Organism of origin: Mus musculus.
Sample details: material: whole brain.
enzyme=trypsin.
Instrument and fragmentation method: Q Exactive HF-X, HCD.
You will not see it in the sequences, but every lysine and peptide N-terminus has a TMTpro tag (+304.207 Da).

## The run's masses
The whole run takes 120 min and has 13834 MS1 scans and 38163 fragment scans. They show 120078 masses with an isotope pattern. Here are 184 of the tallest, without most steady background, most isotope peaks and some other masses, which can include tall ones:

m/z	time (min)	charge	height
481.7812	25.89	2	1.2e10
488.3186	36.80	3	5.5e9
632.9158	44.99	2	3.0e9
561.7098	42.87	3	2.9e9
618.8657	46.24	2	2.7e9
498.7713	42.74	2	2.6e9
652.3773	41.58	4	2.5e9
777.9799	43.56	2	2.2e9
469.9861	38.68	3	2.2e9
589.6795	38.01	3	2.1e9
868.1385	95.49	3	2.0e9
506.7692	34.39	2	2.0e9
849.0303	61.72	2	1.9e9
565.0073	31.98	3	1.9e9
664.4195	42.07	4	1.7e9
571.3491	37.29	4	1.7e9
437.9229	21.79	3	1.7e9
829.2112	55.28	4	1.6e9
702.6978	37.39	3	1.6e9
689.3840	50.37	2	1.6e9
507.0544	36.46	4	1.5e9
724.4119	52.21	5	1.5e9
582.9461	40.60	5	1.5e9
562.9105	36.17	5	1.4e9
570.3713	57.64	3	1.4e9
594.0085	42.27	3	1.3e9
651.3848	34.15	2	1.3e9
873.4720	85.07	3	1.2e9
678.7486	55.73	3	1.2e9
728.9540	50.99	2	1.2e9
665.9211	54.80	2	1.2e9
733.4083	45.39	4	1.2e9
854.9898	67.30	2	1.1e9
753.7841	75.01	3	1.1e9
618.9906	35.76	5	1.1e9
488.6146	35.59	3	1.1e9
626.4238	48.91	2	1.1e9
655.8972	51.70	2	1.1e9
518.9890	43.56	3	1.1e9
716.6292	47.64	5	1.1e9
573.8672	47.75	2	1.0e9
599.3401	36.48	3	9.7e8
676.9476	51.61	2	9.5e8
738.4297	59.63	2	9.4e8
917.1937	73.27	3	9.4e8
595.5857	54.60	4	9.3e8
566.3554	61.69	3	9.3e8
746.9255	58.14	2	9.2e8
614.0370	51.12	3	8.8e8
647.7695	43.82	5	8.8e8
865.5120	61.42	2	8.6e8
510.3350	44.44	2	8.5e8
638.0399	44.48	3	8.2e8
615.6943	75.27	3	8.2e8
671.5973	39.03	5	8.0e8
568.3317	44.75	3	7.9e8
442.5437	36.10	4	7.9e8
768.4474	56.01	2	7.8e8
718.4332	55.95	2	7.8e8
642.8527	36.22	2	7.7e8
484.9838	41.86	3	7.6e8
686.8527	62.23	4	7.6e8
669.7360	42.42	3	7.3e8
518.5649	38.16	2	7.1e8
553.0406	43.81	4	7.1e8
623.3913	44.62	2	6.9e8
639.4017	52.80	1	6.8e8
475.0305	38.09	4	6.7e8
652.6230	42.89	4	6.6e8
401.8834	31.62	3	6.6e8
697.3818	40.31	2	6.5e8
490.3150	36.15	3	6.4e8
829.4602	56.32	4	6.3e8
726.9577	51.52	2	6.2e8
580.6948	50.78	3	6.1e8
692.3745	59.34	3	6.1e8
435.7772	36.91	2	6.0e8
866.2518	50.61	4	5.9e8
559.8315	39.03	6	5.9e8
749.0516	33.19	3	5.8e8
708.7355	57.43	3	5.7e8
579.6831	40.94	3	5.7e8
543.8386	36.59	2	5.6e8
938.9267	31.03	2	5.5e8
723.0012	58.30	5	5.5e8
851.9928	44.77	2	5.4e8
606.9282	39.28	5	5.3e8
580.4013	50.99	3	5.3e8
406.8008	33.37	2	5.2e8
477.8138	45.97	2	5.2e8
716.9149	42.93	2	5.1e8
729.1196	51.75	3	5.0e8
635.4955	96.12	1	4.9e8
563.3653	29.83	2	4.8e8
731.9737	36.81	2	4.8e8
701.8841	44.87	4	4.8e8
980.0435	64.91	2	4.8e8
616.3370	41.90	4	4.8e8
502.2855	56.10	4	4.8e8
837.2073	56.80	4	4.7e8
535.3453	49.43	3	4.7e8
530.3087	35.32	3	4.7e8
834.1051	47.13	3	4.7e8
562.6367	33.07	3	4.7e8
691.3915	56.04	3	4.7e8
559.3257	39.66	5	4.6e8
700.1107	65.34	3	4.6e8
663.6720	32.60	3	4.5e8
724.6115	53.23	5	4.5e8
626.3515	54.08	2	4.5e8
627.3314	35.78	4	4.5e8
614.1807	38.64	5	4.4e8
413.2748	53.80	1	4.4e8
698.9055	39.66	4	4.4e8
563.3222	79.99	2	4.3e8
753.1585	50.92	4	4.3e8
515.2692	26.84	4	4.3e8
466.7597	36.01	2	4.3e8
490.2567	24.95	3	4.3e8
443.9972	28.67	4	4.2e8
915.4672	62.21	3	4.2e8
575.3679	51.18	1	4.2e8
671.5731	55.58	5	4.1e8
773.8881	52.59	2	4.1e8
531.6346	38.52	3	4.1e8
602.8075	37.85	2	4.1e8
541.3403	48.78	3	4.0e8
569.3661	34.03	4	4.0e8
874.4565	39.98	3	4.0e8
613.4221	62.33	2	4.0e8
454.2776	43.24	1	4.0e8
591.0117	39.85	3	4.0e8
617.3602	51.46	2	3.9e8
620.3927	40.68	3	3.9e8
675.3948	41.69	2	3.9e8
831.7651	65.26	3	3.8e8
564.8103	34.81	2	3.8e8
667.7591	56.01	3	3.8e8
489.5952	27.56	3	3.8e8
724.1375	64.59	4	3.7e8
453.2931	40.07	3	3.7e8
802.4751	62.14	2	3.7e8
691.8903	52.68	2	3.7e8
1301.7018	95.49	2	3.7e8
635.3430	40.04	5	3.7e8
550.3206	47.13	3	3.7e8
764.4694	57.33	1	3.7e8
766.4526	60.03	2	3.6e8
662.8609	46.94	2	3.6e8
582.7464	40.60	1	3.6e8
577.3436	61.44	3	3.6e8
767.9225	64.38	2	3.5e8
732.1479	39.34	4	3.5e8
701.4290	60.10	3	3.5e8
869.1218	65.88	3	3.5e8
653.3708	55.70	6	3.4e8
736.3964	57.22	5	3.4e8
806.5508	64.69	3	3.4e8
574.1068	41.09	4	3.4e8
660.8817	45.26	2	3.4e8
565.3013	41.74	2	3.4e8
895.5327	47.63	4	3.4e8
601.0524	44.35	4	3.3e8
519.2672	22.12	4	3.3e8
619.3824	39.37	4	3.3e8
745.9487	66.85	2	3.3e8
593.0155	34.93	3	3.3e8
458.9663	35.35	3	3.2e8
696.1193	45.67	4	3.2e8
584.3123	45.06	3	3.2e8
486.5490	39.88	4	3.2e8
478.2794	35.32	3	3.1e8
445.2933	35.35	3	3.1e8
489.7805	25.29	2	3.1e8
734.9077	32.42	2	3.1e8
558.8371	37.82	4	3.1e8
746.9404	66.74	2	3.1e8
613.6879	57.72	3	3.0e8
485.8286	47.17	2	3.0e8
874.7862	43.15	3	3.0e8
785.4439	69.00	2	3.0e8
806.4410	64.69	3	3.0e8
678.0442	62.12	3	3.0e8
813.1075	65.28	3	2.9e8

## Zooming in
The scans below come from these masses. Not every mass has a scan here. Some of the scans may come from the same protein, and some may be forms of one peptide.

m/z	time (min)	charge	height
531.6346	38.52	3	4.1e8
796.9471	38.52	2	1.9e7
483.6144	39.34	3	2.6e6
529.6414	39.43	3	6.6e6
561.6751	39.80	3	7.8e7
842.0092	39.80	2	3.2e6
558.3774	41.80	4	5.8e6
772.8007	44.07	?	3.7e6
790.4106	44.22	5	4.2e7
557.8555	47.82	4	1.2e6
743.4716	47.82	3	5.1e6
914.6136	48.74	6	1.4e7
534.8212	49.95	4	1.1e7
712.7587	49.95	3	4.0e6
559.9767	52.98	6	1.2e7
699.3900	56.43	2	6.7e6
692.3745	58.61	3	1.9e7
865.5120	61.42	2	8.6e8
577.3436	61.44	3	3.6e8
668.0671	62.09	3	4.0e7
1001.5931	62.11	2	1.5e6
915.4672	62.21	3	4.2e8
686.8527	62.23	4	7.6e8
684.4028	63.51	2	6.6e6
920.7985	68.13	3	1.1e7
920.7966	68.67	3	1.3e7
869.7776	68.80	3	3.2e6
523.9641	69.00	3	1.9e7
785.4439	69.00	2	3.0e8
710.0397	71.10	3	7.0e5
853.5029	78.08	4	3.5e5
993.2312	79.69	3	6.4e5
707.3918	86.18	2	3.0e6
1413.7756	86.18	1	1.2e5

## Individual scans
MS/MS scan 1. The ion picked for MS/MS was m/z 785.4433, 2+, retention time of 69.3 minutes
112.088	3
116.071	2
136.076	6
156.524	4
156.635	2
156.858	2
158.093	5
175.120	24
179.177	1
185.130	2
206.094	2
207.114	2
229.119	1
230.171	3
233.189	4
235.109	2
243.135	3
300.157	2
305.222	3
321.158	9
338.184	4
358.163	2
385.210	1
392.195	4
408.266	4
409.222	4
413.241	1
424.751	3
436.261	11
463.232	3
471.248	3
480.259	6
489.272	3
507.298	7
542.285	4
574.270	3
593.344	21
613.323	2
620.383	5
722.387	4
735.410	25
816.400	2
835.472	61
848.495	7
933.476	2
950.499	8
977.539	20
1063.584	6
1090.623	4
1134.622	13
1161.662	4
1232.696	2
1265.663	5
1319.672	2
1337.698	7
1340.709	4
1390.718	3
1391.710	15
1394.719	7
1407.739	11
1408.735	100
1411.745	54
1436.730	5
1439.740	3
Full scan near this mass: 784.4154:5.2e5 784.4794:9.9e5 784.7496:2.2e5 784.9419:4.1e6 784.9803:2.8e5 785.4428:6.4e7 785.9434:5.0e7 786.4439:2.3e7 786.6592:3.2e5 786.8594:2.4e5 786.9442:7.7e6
Peak labels: 835.472 y7; 735.410 b4; 175.120 y1; 593.344 y5; 977.539 b6; 1134.622 y10; 436.261 b1; 321.158 y2-NH3; 950.499 y8; 507.298 b2; 848.495 b5; 1063.584 y9; 480.259 y4; 136.076 immonium Y; 158.093 y1-NH3; 620.383 b3; 408.266 a1; 1161.662 b8; 409.222 y3; 722.387 y6; 338.184 y2; 392.195 y3-NH3; 1090.623 b7; 243.135 int(IE); 463.232 y4-NH3; 471.248 int(LDIE); 112.088 immonium R-NH3; 933.476 y8-NH3; 358.163 int(DIE); 300.157 int(ALD); 207.114 int(AY-CO); 235.109 int(AY); 1232.696 b9; 185.130 int(AL); 229.119 int(LD); 385.210 int(EIAA); 413.241 int(ALDI)
Interpretation: MALDIEIAAYR
Estimated confidence: high
Protein: Neurofilament medium polypeptide (Nefm, P08553) (or a close relative)

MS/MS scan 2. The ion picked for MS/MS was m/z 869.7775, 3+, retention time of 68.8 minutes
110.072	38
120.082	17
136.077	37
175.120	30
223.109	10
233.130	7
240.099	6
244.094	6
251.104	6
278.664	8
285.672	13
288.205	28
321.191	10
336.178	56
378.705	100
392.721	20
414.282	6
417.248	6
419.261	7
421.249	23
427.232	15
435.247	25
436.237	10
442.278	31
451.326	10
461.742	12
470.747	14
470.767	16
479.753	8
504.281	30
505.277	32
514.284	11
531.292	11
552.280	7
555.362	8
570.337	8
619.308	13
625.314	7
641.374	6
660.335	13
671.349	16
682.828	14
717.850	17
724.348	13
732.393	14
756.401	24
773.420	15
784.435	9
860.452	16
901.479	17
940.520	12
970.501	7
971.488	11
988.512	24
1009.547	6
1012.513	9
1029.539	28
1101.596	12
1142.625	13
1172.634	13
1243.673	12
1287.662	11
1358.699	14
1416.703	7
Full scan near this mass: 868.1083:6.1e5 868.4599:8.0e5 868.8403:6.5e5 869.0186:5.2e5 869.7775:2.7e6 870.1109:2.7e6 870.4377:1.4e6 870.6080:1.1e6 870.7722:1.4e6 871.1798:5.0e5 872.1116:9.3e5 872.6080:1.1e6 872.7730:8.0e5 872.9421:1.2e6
Peak labels: 336.178 b3^2+; 110.072 immonium H; 136.077 immonium Y; 175.120 y1; 288.205 y2; 1029.539 y8; 756.401 y6-NH3; 392.721 b4^2+; 901.479 y7; 671.349 b3; 427.232 b5-H2O^2+; 773.420 y6; 1358.699 y11; 470.747 b6-H2O^2+; 682.828 b9^2+; 1142.625 y9; 660.335 y5; 724.348 b10-H2O^2+; 1243.673 y10; 531.292 y4; 436.237 b5^2+; 223.109 int(SY-CO); 1012.513 y8-NH3; 784.435 b4; 278.664 b2^2+; 479.753 b6^2+; 419.261 b1; 552.280 b7-H2O^2+; 625.314 b8^2+; 251.104 int(SY); 244.094 int(QD); 417.248 y3
Interpretation: NHDLSSYQDTIQQLENELR
Estimated confidence: high
Protein: Neurofilament medium polypeptide (Nefm, P08553)

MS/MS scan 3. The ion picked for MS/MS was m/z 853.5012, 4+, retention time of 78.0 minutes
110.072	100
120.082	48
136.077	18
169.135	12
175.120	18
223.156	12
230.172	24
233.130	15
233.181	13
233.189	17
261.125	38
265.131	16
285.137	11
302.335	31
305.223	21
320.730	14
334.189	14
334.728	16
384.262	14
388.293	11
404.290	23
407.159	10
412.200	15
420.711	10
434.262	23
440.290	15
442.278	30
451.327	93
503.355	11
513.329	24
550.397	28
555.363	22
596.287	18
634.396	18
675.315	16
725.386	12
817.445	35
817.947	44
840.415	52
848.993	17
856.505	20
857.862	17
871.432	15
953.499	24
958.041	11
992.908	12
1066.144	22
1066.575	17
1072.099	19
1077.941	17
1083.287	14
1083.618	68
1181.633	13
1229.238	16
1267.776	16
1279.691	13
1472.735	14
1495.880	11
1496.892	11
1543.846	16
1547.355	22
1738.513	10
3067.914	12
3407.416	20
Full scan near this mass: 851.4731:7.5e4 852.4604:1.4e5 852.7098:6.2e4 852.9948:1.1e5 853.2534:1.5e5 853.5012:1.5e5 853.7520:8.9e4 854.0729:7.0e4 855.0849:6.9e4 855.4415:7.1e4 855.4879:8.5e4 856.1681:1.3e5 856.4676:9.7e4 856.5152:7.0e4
Peak labels: 451.327 y1; 840.415 b4; 513.329 y6^2+; 953.499 b5; 434.262 b1; 856.505 b9^2+; 634.396 y8^2+; 136.077 immonium Y; 1066.575 b6; 1267.776 y8; 440.290 int(LLNV); 1279.691 b8; 725.386 b3; 1496.892 y10 M+1; 1495.880 y10; 407.159 int(YQD)
Interpretation: EYQDLLNVKMALDIEIAAYRK as its M+2 isotope
Estimated confidence: fairly high
Alternative assignments: EYQDLLN(+0.98)VKMALDIEIAAYRK as its M+1 isotope, very low
The extra dalton could be deamidation or an isotope peak.
Protein: Neurofilament medium polypeptide (Nefm, P08553) (or a close relative)

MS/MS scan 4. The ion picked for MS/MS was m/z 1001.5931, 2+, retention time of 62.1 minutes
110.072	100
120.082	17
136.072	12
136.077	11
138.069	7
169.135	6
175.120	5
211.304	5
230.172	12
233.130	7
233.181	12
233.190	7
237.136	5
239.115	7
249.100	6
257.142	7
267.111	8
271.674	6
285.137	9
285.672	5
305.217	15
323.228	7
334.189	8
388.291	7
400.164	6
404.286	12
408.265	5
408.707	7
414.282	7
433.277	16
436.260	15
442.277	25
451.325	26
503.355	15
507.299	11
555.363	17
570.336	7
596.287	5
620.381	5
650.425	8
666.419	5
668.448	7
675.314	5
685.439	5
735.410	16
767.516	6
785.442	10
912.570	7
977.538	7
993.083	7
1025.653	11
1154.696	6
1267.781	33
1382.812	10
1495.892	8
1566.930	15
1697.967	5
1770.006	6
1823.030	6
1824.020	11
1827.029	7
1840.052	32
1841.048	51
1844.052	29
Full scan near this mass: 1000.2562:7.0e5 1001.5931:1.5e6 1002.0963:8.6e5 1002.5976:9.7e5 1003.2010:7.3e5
Compared with scan 1, this peptide measures about 432.30 Da heavier. Shared peaks include scan 1's b1, b2, b3, b4 and b6. Shifted by that mass: scan 1's y4 to 912.570 (y5 here), y5 to 1025.653 (y6 here), y6 to 1154.696 (y7 here), y7 to 1267.781 (y8 here), y8 to 1382.812 (y9 here).
Peak labels: 1267.781 y8; 451.325 y1; 735.410 b4; 436.260 b1; 1566.930 y11; 305.217 cleaved tag; 136.077 immonium Y; 507.299 b2; 1025.653 y6; 1382.812 y9; 1495.892 y10; 993.083 p-NH3^2+; 977.538 b6; 912.570 y5; 1154.696 y7; 620.381 b3; 408.265 a1
Interpretation: MALDIEIAAYRK
Estimated confidence: high
Protein: Neurofilament medium polypeptide (Nefm, P08553) (or a close relative)

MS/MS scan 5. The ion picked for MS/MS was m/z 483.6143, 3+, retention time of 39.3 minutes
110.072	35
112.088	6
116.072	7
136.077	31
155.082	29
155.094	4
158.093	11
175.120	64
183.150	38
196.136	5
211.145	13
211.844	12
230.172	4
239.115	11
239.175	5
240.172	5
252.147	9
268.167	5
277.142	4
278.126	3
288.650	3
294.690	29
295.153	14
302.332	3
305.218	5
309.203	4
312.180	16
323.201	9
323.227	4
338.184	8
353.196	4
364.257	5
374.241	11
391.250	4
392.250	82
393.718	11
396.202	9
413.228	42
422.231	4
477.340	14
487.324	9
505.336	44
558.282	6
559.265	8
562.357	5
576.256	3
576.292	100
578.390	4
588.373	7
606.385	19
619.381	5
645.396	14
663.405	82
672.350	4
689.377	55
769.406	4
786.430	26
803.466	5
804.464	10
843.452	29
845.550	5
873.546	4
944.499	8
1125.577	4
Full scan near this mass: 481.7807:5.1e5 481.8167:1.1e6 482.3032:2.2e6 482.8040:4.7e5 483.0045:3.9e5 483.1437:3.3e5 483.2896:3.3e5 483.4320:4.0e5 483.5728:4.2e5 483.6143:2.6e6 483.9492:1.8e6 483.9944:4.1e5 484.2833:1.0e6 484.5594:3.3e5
Peak labels: 576.292 y4; 392.250 b1; 663.405 b4; 175.120 y1; 689.377 y5; 505.336 b2; 413.228 y3; 183.150 int(PL-CO); 110.072 immonium H; 136.077 immonium Y; 843.452 y7; 155.082 int(GP); 786.430 y6; 606.385 b3; 312.180 y2; 477.340 a2; 645.396 b4-H2O; 295.153 y2-NH3; 211.145 int(PL); 158.093 y1-NH3; 239.115 int(TH); 393.718 y6^2+; 396.202 y3-NH3; 487.324 b2-H2O; 944.499 y8; 559.265 y4-NH3; 588.373 b3-H2O; 112.088 immonium R-NH3; 558.282 y4-H2O; 305.218 cleaved tag; 268.167 int(GPL); 364.257 a1; 845.550 a6; 769.406 y6-NH3; 578.390 a3; 873.546 b6; 422.231 y7^2+; 672.350 y5-NH3; 288.650 y4^2+
Interpretation: SITGPLYTHR
Estimated confidence: high
Protein: Neurofilament medium polypeptide (Nefm, P08553)

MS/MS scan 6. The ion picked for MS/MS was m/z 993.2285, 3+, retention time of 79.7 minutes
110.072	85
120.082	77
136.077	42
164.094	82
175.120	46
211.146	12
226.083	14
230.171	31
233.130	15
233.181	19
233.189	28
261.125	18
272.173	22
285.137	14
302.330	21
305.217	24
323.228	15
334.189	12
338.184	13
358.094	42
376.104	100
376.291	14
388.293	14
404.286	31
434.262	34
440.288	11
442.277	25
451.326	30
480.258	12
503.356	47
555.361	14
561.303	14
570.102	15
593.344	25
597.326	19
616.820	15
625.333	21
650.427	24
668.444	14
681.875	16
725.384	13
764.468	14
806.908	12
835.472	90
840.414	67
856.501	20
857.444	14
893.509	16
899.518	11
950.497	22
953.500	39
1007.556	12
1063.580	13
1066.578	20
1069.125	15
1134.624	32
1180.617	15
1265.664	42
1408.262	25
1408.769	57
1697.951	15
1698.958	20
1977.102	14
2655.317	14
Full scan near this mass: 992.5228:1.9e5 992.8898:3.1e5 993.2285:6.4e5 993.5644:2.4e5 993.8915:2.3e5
Peak labels: 835.472 y7; 840.414 b4; 175.120 y1; 136.077 immonium Y; 1265.664 y11; 953.500 b5; 434.262 b1; 1134.624 y10; 593.344 y5; 305.217 cleaved tag; 950.497 y8; 1066.578 b6; 1698.958 y12 M+1; 856.501 b9^2+; 597.326 b2; 1069.125 y16^2+; 1697.951 y12; 1180.617 b7; 338.184 y2; 1063.580 y9; 725.384 b3; 480.258 y4; 440.288 int(LLNV)
Interpretation: EYQDLLNVKMALDIEIAAYR as its M+1 isotope
Estimated confidence: high
Protein: Neurofilament medium polypeptide (Nefm, P08553) (or a close relative)

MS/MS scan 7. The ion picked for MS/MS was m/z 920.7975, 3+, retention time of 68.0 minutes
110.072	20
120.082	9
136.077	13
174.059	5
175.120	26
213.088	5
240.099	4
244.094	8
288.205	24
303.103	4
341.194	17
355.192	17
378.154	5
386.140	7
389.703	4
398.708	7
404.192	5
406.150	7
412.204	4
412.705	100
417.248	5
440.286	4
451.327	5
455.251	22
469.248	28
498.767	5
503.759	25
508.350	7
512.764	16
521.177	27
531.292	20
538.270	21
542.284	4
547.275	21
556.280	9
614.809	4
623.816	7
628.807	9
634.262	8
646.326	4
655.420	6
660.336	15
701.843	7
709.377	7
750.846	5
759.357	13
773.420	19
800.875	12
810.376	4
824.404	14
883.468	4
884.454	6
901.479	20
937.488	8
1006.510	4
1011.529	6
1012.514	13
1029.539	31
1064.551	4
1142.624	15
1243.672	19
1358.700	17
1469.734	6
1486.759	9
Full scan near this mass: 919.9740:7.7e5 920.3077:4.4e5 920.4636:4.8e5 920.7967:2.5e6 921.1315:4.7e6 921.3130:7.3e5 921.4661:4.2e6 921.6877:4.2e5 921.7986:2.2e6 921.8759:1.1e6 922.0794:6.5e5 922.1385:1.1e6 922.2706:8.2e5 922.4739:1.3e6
Peak labels: 412.705 b4^2+; 1029.539 y8; 469.248 b5^2+; 175.120 y1; 503.759 b6-H2O^2+; 288.205 y2; 547.275 b7-H2O^2+; 110.072 immonium H; 531.292 y4; 901.479 y7; 1243.672 y10; 773.420 y6; 1358.700 y11; 355.192 b3^2+; 512.764 b6^2+; 660.336 y5; 1142.624 y9; 824.404 b4; 136.077 immonium Y; 1012.514 y8-NH3; 759.357 b10^2+; 800.875 b11-H2O^2+; 1486.759 y12; 628.807 b8-H2O^2+; 556.280 b7^2+; 937.488 b5; 244.094 int(QD); 709.377 b3; 701.843 b9^2+; 884.454 y7-NH3; 1011.529 y8-H2O; 1469.734 y12-NH3; 404.192 b4-NH3^2+; 417.248 y3; 750.846 b10-NH3^2+; 1006.510 b6-H2O; 883.468 y7-H2O
Interpretation: H(+15.99)NHDLSSYQDTIQQLENELR
Estimated confidence: low
Alternative assignments: HNH(+15.99)DLSSYQDTIQQLENELR, very low
Too few site-determining ions to place the modification firmly.
Protein: Neurofilament medium polypeptide (Nefm, P08553), if the peptide is right

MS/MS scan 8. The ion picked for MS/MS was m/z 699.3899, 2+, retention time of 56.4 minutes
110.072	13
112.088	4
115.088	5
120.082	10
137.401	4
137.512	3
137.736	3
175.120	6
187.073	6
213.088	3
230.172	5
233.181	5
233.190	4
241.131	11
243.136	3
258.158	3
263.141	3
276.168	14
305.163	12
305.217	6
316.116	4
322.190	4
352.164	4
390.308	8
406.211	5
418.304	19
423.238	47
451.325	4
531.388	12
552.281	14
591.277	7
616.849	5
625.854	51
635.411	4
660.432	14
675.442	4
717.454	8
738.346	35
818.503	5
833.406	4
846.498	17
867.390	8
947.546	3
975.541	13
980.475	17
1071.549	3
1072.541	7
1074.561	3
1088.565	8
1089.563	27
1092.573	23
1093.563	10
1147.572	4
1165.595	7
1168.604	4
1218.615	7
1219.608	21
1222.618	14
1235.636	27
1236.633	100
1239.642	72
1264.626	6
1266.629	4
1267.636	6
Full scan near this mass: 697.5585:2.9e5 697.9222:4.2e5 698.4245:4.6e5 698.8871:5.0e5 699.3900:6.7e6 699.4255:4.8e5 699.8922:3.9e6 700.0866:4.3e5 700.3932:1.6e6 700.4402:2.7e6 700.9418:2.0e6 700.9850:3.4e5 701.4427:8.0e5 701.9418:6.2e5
Peak labels: 423.238 y3; 738.346 y6; 418.304 b1; 980.475 y8; 846.498 b5; 660.432 b3; 552.281 y4; 975.541 b6; 305.163 y2-NH3; 531.388 b2; 120.082 immonium F; 717.454 b4; 390.308 a1; 867.390 y7; 305.217 cleaved tag; 616.849 b8^2+; 406.211 y3-NH3; 818.503 a5; 112.088 immonium R-NH3; 316.116 int(EGE); 322.190 y2; 947.546 a6
Interpretation: LLEGEETRF
Estimated confidence: high
Protein: Neurofilament medium polypeptide (Nefm, P08553) (or a close relative)

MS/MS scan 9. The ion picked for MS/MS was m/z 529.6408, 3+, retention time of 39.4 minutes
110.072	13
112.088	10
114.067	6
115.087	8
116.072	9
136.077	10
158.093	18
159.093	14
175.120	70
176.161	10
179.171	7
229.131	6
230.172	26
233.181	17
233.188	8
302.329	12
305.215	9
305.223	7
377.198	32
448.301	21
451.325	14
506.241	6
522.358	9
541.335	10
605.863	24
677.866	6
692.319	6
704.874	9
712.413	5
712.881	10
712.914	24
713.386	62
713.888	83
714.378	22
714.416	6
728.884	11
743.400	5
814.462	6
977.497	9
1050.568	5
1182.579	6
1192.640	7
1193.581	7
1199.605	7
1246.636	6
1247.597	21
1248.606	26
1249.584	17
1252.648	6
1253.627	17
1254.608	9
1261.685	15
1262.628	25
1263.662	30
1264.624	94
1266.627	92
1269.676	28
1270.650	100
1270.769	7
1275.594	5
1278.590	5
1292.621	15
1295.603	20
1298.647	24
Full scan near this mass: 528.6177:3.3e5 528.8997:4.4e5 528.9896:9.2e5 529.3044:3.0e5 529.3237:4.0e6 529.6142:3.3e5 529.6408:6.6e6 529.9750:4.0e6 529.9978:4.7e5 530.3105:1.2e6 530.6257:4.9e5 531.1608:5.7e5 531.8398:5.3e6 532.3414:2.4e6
Peak labels: 175.120 y1; 377.198 y3; 605.863 b5^2+; 448.301 b3^2+; 158.093 y1-NH3; 159.093 immonium W; 112.088 immonium R-NH3; 541.335 b4^2+; 305.215 cleaved tag; 229.131 y2-NH3; 506.241 y4; 692.319 y5
Interpretation: GTKWEMAR
Estimated confidence: fairly high
Protein: Neurofilament medium polypeptide (Nefm, P08553)

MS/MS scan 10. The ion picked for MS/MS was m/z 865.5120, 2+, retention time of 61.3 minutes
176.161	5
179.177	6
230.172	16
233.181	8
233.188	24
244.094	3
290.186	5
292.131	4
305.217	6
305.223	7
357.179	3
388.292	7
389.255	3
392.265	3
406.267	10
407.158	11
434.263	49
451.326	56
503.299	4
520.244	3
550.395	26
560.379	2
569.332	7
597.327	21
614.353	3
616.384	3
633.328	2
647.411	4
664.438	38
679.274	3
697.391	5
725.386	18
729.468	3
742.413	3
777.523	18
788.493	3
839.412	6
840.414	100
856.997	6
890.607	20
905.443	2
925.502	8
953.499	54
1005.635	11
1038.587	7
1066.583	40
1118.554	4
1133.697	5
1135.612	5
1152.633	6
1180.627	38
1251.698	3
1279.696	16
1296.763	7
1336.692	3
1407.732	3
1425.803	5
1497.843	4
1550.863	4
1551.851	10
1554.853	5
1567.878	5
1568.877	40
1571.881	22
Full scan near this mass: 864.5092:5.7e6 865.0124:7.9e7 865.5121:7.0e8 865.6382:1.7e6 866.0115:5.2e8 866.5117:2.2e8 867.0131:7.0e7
Peak labels: 840.414 b4; 451.326 y1; 953.499 b5; 434.263 b1; 1066.583 b6; 664.438 y3; 1180.627 b7; 550.395 y2; 597.327 b2; 890.607 y5; 725.386 b3; 777.523 y4; 1279.696 b8; 1005.635 y6; 407.158 int(YQD); 406.267 a1; 925.502 a5; 1296.763 y8; 1038.587 a6; 569.332 a2; 305.217 cleaved tag; 856.997 p-NH3^2+; 1152.633 a7; 1133.697 y7; 697.391 a3; 647.411 y3-NH3; 292.131 int(YQ); 357.179 int(QDL); 1251.698 a8; 244.094 int(QD); 520.244 int(YQDL)
Interpretation: EYQDLLNVK
Estimated confidence: high
Protein: Neurofilament medium polypeptide (Nefm, P08553) (or a close relative)

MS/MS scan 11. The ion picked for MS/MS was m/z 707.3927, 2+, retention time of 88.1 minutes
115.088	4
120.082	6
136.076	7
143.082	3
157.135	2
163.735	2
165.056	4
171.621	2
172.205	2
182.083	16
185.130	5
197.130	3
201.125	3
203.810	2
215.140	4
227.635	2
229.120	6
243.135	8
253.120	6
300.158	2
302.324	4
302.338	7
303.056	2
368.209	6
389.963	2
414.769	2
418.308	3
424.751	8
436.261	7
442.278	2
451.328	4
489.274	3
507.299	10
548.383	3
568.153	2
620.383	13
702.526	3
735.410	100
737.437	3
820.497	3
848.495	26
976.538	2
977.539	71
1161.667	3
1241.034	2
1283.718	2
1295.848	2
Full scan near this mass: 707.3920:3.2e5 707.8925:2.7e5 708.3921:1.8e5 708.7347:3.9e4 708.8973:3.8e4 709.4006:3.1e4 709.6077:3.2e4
Relative to scan 1, this peptide measures about 156.10 Da lighter. Shared peaks include that scan's b1, b2, b3, b4, b5, b6 and b8. Shifted by that mass: scan 1's y2 to 182.083 (y1 here), y3 to 253.120 (y2 here).
Peak labels: 735.410 b4; 977.539 b6; 848.495 b5; 182.083 y1; 620.383 b3; 507.299 b2; 243.135 int(IE); 136.076 immonium Y; 436.261 b1; 229.120 int(LD); 253.120 y2; 185.130 int(AL); 115.088 int(AA-CO); 215.140 int(IE-CO); 201.125 int(LD-CO); 820.497 a5; 143.082 int(AA); 1161.667 b8; 300.158 int(ALD); 157.135 int(AL-CO)
Interpretation: MALDIEIAAY
Estimated confidence: high
Protein: Neurofilament medium polypeptide (Nefm, P08553) (or a close relative)

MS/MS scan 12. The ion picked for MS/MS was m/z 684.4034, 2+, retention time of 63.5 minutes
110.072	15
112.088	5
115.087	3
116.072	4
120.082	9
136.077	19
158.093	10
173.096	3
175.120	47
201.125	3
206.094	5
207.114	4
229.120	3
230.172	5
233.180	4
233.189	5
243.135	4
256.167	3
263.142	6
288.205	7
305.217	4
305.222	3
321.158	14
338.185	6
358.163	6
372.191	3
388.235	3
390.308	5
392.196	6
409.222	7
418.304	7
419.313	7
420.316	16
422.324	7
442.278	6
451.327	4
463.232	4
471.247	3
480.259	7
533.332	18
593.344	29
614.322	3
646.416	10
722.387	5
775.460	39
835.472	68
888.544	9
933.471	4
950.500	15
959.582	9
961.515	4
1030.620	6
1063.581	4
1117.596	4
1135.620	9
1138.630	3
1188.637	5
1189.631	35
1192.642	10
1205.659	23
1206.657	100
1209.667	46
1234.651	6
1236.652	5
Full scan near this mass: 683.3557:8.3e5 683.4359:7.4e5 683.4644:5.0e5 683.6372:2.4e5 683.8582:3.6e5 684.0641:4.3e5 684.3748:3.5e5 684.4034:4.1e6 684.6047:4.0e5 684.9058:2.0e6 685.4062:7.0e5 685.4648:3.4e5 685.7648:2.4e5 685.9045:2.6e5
Compared with scan 1, the neutral mass is about 202.08 Da lighter. Recurring here: that scan's y1, y2, y3, y4, y5, y6, y7 and y8. Moved by the same mass: that scan's b3 to 418.304 (b1 here), b4 to 533.332 (b2 here), b5 to 646.416 (b3 here), b6 to 775.460 (b4 here), b7 to 888.544 (b5 here).
Peak labels: 835.472 y7; 175.120 y1; 775.460 b4; 593.344 y5; 136.077 immonium Y; 533.332 b2; 950.500 y8; 321.158 y2-NH3; 646.416 b3; 158.093 y1-NH3; 888.544 b5; 959.582 b6; 409.222 y3; 418.304 b1; 480.259 y4; 392.196 y3-NH3; 1030.620 b7; 338.185 y2; 358.163 int(DIE); 112.088 immonium R-NH3; 390.308 a1; 722.387 y6; 933.471 y8-NH3; 243.135 int(IE); 463.232 y4-NH3; 305.217 cleaved tag; 471.247 int(DIEI); 256.167 int(IAA); 201.125 int(DI-CO); 229.120 int(DI)
Interpretation: LDIEIAAYR
Estimated confidence: high
Protein: Neurofilament medium polypeptide (Nefm, P08553) (or a close relative)

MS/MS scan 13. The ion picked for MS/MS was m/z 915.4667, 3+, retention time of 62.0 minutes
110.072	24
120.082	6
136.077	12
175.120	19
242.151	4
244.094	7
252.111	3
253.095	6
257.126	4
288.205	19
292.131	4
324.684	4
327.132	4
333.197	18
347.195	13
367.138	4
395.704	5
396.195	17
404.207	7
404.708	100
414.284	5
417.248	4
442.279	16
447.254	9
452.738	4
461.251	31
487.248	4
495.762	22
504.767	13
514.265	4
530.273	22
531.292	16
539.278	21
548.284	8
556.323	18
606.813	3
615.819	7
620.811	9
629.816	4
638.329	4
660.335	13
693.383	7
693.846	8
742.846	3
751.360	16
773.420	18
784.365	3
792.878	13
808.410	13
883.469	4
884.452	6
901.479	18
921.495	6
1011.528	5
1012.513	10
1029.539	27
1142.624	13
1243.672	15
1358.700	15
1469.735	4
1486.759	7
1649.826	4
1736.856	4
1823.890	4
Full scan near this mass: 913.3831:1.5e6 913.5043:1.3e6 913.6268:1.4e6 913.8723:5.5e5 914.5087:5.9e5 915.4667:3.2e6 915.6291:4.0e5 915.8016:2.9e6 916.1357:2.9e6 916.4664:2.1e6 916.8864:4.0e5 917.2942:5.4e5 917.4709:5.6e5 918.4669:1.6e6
Against scan 2, this peptide measures about 137.07 Da heavier. Shared peaks include scan 2's y4, y5, y6, y7, y8, y9, y10 and y11. Moved by the same mass, divided by the ion's charge: scan 2's b1 to 556.323 (b2 here), b2^2+ to 347.195 (b3^2+ here), b3 to 808.410 (b4 here), b3^2+ to 404.708 (b4^2+ here), b4 to 921.495 (b5 here).
Peak labels: 404.708 b4^2+; 461.251 b5^2+; 1029.539 y8; 110.072 immonium H; 495.762 b6-H2O^2+; 539.278 b7-H2O^2+; 288.205 y2; 175.120 y1; 773.420 y6; 556.323 b2; 901.479 y7; 396.195 b4-NH3^2+; 531.292 y4; 751.360 b10^2+; 442.279 b1; 1358.700 y11; 1243.672 y10; 660.335 y5; 792.878 b11-H2O^2+; 504.767 b6^2+; 808.410 b4; 347.195 b3^2+; 1142.624 y9; 136.077 immonium Y; 1012.513 y8-NH3; 620.811 b8-H2O^2+; 693.846 b9^2+; 548.284 b7^2+; 1486.759 y12; 693.383 b3; 244.094 int(QD); 253.095 int(HD); 921.495 b5; 884.452 y7-NH3; 1011.528 y8-H2O; 395.704 b4-H2O^2+; 414.284 a1; 1469.735 y12-NH3; 417.248 y3; 1649.826 y13; 883.469 y7-H2O; 1736.856 y14; 1823.890 y15; 452.738 b5-NH3^2+; 242.151 int(IQ); 292.131 int(YQ); 257.126 int(QQ); 367.138 int(NHD); 514.265 y4-NH3; 629.816 b8^2+; 742.846 b10-NH3^2+; 252.111 int(NH)
Interpretation: HNHDLSSYQDTIQQLENELR
Estimated confidence: high
Protein: Neurofilament medium polypeptide (Nefm, P08553)

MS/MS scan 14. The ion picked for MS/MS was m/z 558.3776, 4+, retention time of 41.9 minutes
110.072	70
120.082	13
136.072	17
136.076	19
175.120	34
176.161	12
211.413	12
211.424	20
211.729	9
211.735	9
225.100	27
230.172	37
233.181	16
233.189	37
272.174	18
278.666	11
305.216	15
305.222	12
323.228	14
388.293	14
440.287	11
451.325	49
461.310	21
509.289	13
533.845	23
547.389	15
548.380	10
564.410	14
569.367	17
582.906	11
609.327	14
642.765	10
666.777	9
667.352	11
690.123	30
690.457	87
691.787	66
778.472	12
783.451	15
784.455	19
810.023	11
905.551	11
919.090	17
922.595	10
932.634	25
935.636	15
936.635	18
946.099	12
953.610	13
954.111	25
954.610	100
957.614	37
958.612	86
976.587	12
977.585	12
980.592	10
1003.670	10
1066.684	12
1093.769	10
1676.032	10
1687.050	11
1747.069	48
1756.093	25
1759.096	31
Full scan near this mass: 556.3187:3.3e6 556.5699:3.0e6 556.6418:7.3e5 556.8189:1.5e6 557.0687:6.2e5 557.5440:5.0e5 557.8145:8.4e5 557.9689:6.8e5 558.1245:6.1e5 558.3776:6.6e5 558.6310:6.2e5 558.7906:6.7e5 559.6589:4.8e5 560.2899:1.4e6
Peak labels: 451.325 y1; 533.845 b4^2+; 569.367 b5^2+; 547.389 y4^2+; 305.216 cleaved tag; 564.410 y2; 1066.684 b4; 582.906 y5^2+; 1093.769 y4
Interpretation: TKVEAPKLK
Estimated confidence: fairly high
Protein: Neurofilament medium polypeptide (Nefm, P08553)

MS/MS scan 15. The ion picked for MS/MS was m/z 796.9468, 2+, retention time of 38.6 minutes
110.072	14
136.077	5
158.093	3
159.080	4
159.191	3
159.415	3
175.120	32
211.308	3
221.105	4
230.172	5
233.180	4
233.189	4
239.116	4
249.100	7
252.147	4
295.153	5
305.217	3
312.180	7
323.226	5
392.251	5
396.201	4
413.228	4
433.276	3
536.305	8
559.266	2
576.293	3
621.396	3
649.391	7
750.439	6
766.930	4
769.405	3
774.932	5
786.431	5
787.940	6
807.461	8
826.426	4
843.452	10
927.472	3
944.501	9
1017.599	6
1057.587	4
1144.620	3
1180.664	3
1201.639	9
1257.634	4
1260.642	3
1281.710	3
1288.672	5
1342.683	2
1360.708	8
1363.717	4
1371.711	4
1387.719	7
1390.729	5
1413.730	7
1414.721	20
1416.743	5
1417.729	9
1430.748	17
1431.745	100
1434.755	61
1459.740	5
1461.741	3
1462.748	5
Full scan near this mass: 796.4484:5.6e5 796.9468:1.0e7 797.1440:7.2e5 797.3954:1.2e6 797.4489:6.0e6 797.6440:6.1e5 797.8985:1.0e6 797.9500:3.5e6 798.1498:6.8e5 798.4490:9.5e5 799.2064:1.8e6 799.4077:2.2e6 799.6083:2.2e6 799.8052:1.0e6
Against scan 5, the neutral mass is about 144.06 Da heavier. Recurring here: scan 5's b1, y1, y2, y3, y4, y6, y7 and y8. Shifted by that mass: scan 5's b2 to 649.391 (b4 here), b3 to 750.439 (b5 here), b4 to 807.461 (b6 here), b6 to 1017.599 (b8 here).
Peak labels: 175.120 y1; 110.072 immonium H; 843.452 y7; 944.501 y8; 1201.639 y11; 536.305 b3; 807.461 b6; 312.180 y2; 649.391 b4; 750.439 b5; 1017.599 b8; 787.940 p-H2O^2+; 392.251 b1; 295.153 y2-NH3; 786.431 y6; 136.077 immonium Y; 396.201 y3-NH3; 826.426 y7-NH3; 413.228 y3; 1057.587 y9; 158.093 y1-NH3; 1180.664 b9; 1144.620 y10; 769.405 y6-NH3; 927.472 y8-NH3; 576.293 y4; 305.217 cleaved tag; 621.396 a4; 1281.710 b10; 559.266 y4-NH3
Interpretation: SGSITGPLYTHR
Estimated confidence: high
Protein: Neurofilament medium polypeptide (Nefm, P08553)

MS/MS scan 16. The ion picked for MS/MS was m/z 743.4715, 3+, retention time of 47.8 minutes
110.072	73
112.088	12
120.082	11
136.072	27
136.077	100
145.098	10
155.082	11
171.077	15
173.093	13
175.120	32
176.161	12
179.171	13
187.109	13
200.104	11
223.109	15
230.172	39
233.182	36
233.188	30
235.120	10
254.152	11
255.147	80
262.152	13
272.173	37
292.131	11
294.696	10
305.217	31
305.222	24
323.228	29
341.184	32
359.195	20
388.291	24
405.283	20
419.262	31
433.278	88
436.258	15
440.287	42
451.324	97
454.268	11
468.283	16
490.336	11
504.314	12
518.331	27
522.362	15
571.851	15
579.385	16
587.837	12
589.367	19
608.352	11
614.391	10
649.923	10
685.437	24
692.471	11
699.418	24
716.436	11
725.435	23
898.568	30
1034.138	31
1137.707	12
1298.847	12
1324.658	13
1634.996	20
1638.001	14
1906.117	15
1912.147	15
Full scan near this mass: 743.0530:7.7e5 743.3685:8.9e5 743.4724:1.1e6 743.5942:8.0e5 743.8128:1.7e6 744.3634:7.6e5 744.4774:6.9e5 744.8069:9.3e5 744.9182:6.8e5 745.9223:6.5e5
Peak labels: 451.324 y1; 433.278 b1; 305.217 cleaved tag; 898.568 y11^2+; 699.418 b4-NH3; 405.283 a1; 589.367 a3; 579.385 y2; 1298.847 y6; 692.471 y3; 716.436 b4; 649.923 y6^2+
Interpretation: QPSVTISSKIQK
Estimated confidence: fairly high
Protein: Neurofilament medium polypeptide (Nefm, P08553)

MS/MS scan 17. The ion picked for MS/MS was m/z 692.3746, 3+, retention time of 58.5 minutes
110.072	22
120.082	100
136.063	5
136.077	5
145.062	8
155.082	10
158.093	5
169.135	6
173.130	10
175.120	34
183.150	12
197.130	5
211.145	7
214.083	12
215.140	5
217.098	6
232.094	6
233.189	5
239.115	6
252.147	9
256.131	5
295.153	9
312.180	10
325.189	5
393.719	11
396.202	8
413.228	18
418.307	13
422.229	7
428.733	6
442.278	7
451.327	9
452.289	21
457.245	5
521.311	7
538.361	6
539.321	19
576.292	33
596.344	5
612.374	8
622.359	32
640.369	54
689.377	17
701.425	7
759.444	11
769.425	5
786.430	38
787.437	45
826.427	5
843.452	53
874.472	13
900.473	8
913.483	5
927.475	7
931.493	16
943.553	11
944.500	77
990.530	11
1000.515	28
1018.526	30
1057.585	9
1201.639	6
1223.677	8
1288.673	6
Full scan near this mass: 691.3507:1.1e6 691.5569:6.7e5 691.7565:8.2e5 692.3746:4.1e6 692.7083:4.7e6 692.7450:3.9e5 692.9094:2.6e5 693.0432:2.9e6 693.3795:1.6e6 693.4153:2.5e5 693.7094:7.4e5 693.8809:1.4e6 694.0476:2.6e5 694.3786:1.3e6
Compared with scan 15, the neutral mass is about 482.22 Da heavier. Shared peaks include that scan's y2, y3, y4, y6, y7, y8, y9 and y11. Shifted by that mass: scan 15's b1 to 874.472 (b5 here), b3 to 1018.526 (b7 here).
Peak labels: 120.082 immonium F; 944.500 y8; 640.369 b3; 843.452 y7; 787.437 b4; 786.430 y6; 175.120 y1; 576.292 y4; 622.359 b3-H2O; 1018.526 b7; 1000.515 b7-H2O; 110.072 immonium H; 452.289 b1; 539.321 b2; 413.228 y3; 689.377 y5; 931.493 b6; 874.472 b5; 214.083 int(SGS-H2O); 183.150 int(PL-CO); 990.530 a7; 759.444 a4; 393.719 y6^2+; 155.082 int(GP); 312.180 y2; 295.153 y2-NH3; 1057.585 y9; 612.374 a3; 396.202 y3-NH3; 145.062 int(SG); 211.145 int(PL); 422.229 y7^2+; 521.311 b2-H2O; 927.475 y8-NH3; 239.115 int(TH); 1201.639 y11; 1288.673 y12; 232.094 int(SGS); 256.131 int(TGP); 136.077 immonium Y; 826.427 y7-NH3; 215.140 int(IT); 158.093 y1-NH3; 913.483 b6-H2O; 769.425 b4-H2O; 197.130 int(IT-H2O)
Interpretation: FSTFSGSITGPLYTHR
Estimated confidence: high
Protein: Neurofilament medium polypeptide (Nefm, P08553)

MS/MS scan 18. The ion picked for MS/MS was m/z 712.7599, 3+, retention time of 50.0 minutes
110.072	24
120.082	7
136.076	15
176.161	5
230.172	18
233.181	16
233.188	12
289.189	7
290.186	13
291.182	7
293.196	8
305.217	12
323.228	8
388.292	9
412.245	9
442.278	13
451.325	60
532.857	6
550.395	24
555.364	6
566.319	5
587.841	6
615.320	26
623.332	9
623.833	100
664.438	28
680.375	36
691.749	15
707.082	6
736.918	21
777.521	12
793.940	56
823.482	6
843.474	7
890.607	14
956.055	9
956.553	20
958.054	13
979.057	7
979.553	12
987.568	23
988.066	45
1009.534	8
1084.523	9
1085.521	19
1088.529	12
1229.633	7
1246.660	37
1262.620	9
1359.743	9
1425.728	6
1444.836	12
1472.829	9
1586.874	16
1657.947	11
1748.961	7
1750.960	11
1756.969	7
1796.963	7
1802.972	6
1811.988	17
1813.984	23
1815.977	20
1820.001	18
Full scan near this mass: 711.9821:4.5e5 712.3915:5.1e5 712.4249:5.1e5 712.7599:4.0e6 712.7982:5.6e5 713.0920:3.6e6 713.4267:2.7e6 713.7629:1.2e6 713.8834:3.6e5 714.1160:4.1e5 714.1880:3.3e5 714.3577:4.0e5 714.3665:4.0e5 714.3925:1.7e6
Relative to scan 10, this peptide measures about 406.25 Da heavier. Shared peaks include that scan's y1, y2, y3, y4 and y5. Moved by the same mass: scan 10's b4 to 1246.660 (b7 here), b5 to 1359.743 (b8 here), b6 to 1472.829 (b9 here), b7 to 1586.874 (b10 here).
Peak labels: 623.833 b7^2+; 451.325 y1; 793.940 b10^2+; 1246.660 b7; 680.375 b8^2+; 664.438 y3; 615.320 b7-NH3^2+; 550.395 y2; 110.072 immonium H; 736.918 b9^2+; 1586.874 b10; 136.076 immonium Y; 890.607 y5; 442.278 b1; 777.521 y4; 305.217 cleaved tag; 1444.836 a9; 1359.743 b8; 412.245 b4-NH3^2+; 1472.829 b9; 1229.633 b7-NH3; 843.474 b11^2+; 555.364 b2; 707.082 p-NH3^3+; 823.482 b4-NH3; 566.319 b6^2+
Interpretation: HLREYQDLLNVK
Estimated confidence: high
Protein: Neurofilament medium polypeptide (Nefm, P08553) (or a close relative)

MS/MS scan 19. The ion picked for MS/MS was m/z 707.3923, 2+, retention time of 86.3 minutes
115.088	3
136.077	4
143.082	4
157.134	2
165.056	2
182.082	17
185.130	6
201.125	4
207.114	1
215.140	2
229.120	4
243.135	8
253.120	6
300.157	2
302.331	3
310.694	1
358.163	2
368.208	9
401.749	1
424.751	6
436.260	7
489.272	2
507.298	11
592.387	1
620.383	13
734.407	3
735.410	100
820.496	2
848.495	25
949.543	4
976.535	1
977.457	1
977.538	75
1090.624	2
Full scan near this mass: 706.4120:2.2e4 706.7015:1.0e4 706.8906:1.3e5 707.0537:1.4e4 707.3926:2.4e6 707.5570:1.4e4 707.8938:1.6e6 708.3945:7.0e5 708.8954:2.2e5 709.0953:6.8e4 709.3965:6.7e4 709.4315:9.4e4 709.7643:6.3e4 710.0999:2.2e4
The same precursor as scan 11, but 2 min earlier. Recurring here: scan 11's b1, b2, b3, b4, b5, b6, y1 and y2.
Peak labels: 735.410 b4; 977.538 b6; 848.495 b5; 182.082 y1; 620.383 b3; 507.298 b2; 243.135 int(IE); 436.260 b1; 253.120 y2; 185.130 int(AL); 136.077 immonium Y; 229.120 int(LD); 949.543 a6; 143.082 int(AA); 201.125 int(LD-CO); 115.088 int(AA-CO); 300.157 int(ALD); 358.163 int(DIE); 1090.624 b7; 157.134 int(AL-CO); 215.140 int(IE-CO); 820.496 a5; 592.387 a3
Interpretation: MALDIEIAAY
Estimated confidence: high
Protein: Neurofilament medium polypeptide (Nefm, P08553) (or a close relative)

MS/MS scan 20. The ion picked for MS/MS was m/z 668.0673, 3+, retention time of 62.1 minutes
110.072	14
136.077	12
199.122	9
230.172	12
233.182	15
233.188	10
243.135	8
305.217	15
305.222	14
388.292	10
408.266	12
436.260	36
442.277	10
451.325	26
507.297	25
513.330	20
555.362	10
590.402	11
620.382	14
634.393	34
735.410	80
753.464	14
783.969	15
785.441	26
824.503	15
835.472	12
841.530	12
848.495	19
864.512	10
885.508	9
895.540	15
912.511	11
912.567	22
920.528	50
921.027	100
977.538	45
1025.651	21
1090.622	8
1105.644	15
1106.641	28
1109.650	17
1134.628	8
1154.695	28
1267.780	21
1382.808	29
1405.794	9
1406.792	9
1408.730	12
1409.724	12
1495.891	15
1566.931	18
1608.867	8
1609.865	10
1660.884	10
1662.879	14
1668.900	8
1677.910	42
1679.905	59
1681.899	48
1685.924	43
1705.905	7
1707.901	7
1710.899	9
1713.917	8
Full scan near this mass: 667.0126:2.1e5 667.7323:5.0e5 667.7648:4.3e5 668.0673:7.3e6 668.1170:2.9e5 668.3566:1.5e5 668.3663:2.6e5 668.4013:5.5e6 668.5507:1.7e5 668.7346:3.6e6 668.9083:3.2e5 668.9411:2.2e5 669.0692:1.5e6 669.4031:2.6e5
Same neutral mass as scan 4, at another charge and at about the same time. Shared peaks include scan 4's y1, y5, y6, y7, y8, y9, y10 and y11.
Peak labels: 735.410 b4; 977.538 b6; 436.260 b1; 634.393 y8^2+; 1382.808 y9; 1154.695 y7; 451.325 y1; 507.297 b2; 912.567 y5; 1267.780 y8; 1025.651 y6; 513.330 y6^2+; 848.495 b5; 1566.931 y11; 783.969 y11^2+; 305.217 cleaved tag; 1495.891 y10; 895.540 y5-NH3; 824.503 y4-NH3; 620.382 b3; 753.464 y3-NH3; 136.077 immonium Y; 408.266 a1; 841.530 y4; 590.402 y2-NH3; 243.135 int(IE); 1090.622 b7
Interpretation: MALDIEIAAYRK
Estimated confidence: high
Protein: Neurofilament medium polypeptide (Nefm, P08553) (or a close relative)

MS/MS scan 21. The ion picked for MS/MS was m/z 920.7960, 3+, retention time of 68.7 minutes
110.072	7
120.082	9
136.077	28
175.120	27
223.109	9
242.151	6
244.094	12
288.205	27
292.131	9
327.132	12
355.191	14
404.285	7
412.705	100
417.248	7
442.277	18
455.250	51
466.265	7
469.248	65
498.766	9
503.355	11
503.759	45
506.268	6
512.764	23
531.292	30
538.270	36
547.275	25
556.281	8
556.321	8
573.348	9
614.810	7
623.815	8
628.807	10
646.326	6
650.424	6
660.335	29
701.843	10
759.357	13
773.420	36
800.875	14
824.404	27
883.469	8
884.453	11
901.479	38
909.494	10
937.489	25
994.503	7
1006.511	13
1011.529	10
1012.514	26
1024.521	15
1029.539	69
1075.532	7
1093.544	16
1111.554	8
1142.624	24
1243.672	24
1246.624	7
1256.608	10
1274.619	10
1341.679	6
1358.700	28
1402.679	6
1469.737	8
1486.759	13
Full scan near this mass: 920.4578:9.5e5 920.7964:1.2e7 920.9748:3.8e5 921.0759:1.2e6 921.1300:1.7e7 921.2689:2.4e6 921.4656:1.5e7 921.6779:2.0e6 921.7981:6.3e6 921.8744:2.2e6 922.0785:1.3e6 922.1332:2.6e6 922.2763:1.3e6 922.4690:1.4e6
Against scan 13, the neutral mass is about 15.99 Da heavier. Recurring here: scan 13's y5, y6, y7, y8, y9, y10, y11 and y12. Moved by the same mass, divided by the ion's charge: scan 13's b3^2+ to 355.191, b4 to 824.404, b4^2+ to 412.705, b5 to 937.489, b5^2+ to 469.248.
Peak labels: 412.705 b4^2+; 1029.539 y8; 469.248 b5^2+; 503.759 b6-H2O^2+; 901.479 y7; 773.420 y6; 531.292 y4; 660.335 y5; 1358.700 y11; 136.077 immonium Y; 175.120 y1; 824.404 b4; 288.205 y2; 1012.514 y8-NH3; 937.489 b5; 547.275 b7-H2O^2+; 1142.624 y9; 1243.672 y10; 512.764 b6^2+; 442.277 b1; 1093.544 b7-H2O; 1024.521 b6; 800.875 b11-H2O^2+; 355.191 b3^2+; 1486.759 y12; 759.357 b10^2+; 1006.511 b6-H2O; 244.094 int(QD); 884.453 y7-NH3; 1011.529 y8-H2O; 628.807 b8-H2O^2+; 1256.608 b8-H2O; 909.494 a5; 1274.619 b8; 701.843 b9^2+; 292.131 int(YQ); 1111.554 b7; 556.281 b7^2+; 1469.737 y12-NH3; 556.321 b2; 883.469 y7-H2O; 1246.624 a8; 110.072 immonium H; 417.248 y3; 1402.679 b9; 506.268 y8-H2O^2+; 1341.679 y11-NH3; 242.151 int(IQ)
Interpretation: HNH(+15.99)DLSSYQDTIQQLENELR
Estimated confidence: fairly high
Protein: Neurofilament medium polypeptide (Nefm, P08553)

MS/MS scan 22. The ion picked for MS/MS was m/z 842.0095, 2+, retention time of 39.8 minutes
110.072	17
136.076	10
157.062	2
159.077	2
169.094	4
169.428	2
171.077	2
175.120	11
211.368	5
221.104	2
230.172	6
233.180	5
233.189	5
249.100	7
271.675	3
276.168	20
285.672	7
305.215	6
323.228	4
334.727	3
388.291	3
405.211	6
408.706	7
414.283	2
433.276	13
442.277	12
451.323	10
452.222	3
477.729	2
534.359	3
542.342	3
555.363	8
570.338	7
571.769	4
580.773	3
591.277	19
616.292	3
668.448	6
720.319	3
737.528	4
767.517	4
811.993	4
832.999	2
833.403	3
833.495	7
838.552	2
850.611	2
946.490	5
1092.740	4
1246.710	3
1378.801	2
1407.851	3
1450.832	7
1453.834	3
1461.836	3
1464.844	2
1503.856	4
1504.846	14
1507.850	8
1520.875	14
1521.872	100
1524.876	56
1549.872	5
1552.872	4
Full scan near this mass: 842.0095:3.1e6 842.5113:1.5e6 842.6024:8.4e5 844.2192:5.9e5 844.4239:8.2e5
Peak labels: 276.168 y2; 591.277 y5; 175.120 y1; 833.495 p-NH3^2+; 305.215 cleaved tag; 405.211 y3; 946.490 y8; 1092.740 b4; 737.528 b1; 1407.851 b7; 720.319 y6; 833.403 y7; 850.611 b2; 832.999 p-H2O^2+
Interpretation: KLLEGEETR
Estimated confidence: high
Protein: Neurofilament medium polypeptide (Nefm, P08553) (or a close relative)

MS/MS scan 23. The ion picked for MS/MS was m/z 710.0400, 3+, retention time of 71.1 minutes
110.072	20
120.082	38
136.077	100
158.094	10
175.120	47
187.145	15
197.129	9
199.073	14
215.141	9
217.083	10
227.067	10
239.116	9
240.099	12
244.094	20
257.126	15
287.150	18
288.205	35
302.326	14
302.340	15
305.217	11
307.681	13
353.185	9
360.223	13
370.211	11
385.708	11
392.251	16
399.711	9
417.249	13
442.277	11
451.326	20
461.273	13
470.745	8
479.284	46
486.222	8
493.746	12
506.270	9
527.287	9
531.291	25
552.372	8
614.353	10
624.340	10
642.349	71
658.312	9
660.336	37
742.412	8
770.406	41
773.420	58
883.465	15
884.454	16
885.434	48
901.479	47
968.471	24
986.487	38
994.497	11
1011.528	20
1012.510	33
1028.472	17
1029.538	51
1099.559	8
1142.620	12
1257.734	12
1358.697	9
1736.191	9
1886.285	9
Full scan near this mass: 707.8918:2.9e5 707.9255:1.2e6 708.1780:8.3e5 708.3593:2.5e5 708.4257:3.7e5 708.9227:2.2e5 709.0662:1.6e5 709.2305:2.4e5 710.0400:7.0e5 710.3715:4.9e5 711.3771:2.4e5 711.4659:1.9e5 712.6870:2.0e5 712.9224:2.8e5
Against scan 2, this peptide measures about 479.21 Da lighter. Recurring here: scan 2's y3, y4, y5, y6, y7, y8, y9 and y11.
Peak labels: 136.077 immonium Y; 642.349 b3; 773.420 y6; 1029.538 y8; 885.434 b5; 175.120 y1; 901.479 y7; 479.284 b2; 770.406 b4; 986.487 b6; 660.336 y5; 288.205 y2; 1012.510 y8-NH3; 531.291 y4; 968.471 b6-H2O; 1011.528 y8-H2O; 244.094 int(QD); 884.454 y7-NH3; 392.251 b1; 187.145 int(TI-CO); 257.126 int(QQ); 883.465 y7-H2O; 199.073 int(DT-H2O); 417.249 y3; 461.273 b2-H2O; 1142.620 y9; 370.211 int(IQQ); 305.217 cleaved tag; 614.353 a3; 624.340 b3-H2O; 158.094 y1-NH3; 217.083 int(DT); 506.270 y8-H2O^2+; 1358.697 y11; 215.141 int(TI); 197.129 int(TI-H2O); 486.222 int(LENE); 1099.559 b7; 742.412 a4
Interpretation: SSYQDTIQQLENELR
Estimated confidence: high
Protein: Neurofilament medium polypeptide (Nefm, P08553)

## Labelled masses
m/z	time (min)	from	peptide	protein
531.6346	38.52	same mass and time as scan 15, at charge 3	SGSITGPLYTHR	Nefm
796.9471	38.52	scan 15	SGSITGPLYTHR	Nefm
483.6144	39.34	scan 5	SITGPLYTHR	Nefm
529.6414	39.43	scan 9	GTKWEMAR	Nefm
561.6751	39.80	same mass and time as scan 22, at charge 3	KLLEGEETR	Nefm (or a close relative)
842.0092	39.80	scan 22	KLLEGEETR	Nefm (or a close relative)
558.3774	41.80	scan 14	TKVEAPKLK	Nefm
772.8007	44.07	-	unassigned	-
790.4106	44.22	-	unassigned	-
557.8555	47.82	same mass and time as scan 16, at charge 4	QPSVTISSKIQK	Nefm
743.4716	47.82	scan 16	QPSVTISSKIQK	Nefm
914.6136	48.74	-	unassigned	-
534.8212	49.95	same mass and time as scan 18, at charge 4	HLREYQDLLNVK	Nefm (or a close relative)
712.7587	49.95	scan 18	HLREYQDLLNVK	Nefm (or a close relative)
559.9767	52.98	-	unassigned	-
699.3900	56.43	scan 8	LLEGEETRF	Nefm (or a close relative)
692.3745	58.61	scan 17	FSTFSGSITGPLYTHR	Nefm
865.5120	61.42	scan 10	EYQDLLNVK	Nefm (or a close relative)
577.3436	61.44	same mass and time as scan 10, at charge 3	EYQDLLNVK	Nefm (or a close relative)
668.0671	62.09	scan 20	MALDIEIAAYRK	Nefm (or a close relative)
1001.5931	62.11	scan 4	MALDIEIAAYRK	Nefm (or a close relative)
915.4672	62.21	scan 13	HNHDLSSYQDTIQQLENELR	Nefm
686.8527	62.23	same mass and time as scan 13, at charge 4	HNHDLSSYQDTIQQLENELR	Nefm
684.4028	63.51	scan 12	LDIEIAAYR	Nefm (or a close relative)
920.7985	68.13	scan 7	H(+15.99)NHDLSSYQDTIQQLENELR (only a guess)	Nefm, if the peptide is right
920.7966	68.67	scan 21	HNH(+15.99)DLSSYQDTIQQLENELR	Nefm
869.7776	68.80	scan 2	NHDLSSYQDTIQQLENELR	Nefm
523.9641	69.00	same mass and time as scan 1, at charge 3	MALDIEIAAYR	Nefm (or a close relative)
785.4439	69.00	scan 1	MALDIEIAAYR	Nefm (or a close relative)
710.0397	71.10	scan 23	SSYQDTIQQLENELR	Nefm
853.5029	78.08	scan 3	EYQDLLNVKMALDIEIAAYRK as its M+2 isotope	Nefm (or a close relative)
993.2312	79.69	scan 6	EYQDLLNVKMALDIEIAAYR as its M+1 isotope	Nefm (or a close relative)
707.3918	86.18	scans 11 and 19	MALDIEIAAY	Nefm (or a close relative)
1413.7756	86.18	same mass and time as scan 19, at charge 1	MALDIEIAAY	Nefm (or a close relative)

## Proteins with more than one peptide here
- Scans 1, 2, 3, 4, 5, 6, 8, 9, 10, 11, 12, 13, 14, 15, 16, 17, 18, 19, 20, 21, 22 and 23: 19 peptides of Neurofilament medium polypeptide (Nefm, P08553). These scans cover residues 350-446 of its 848 residues. 10 of the peptides could also come from a close relative. Scan 7 may belong here too.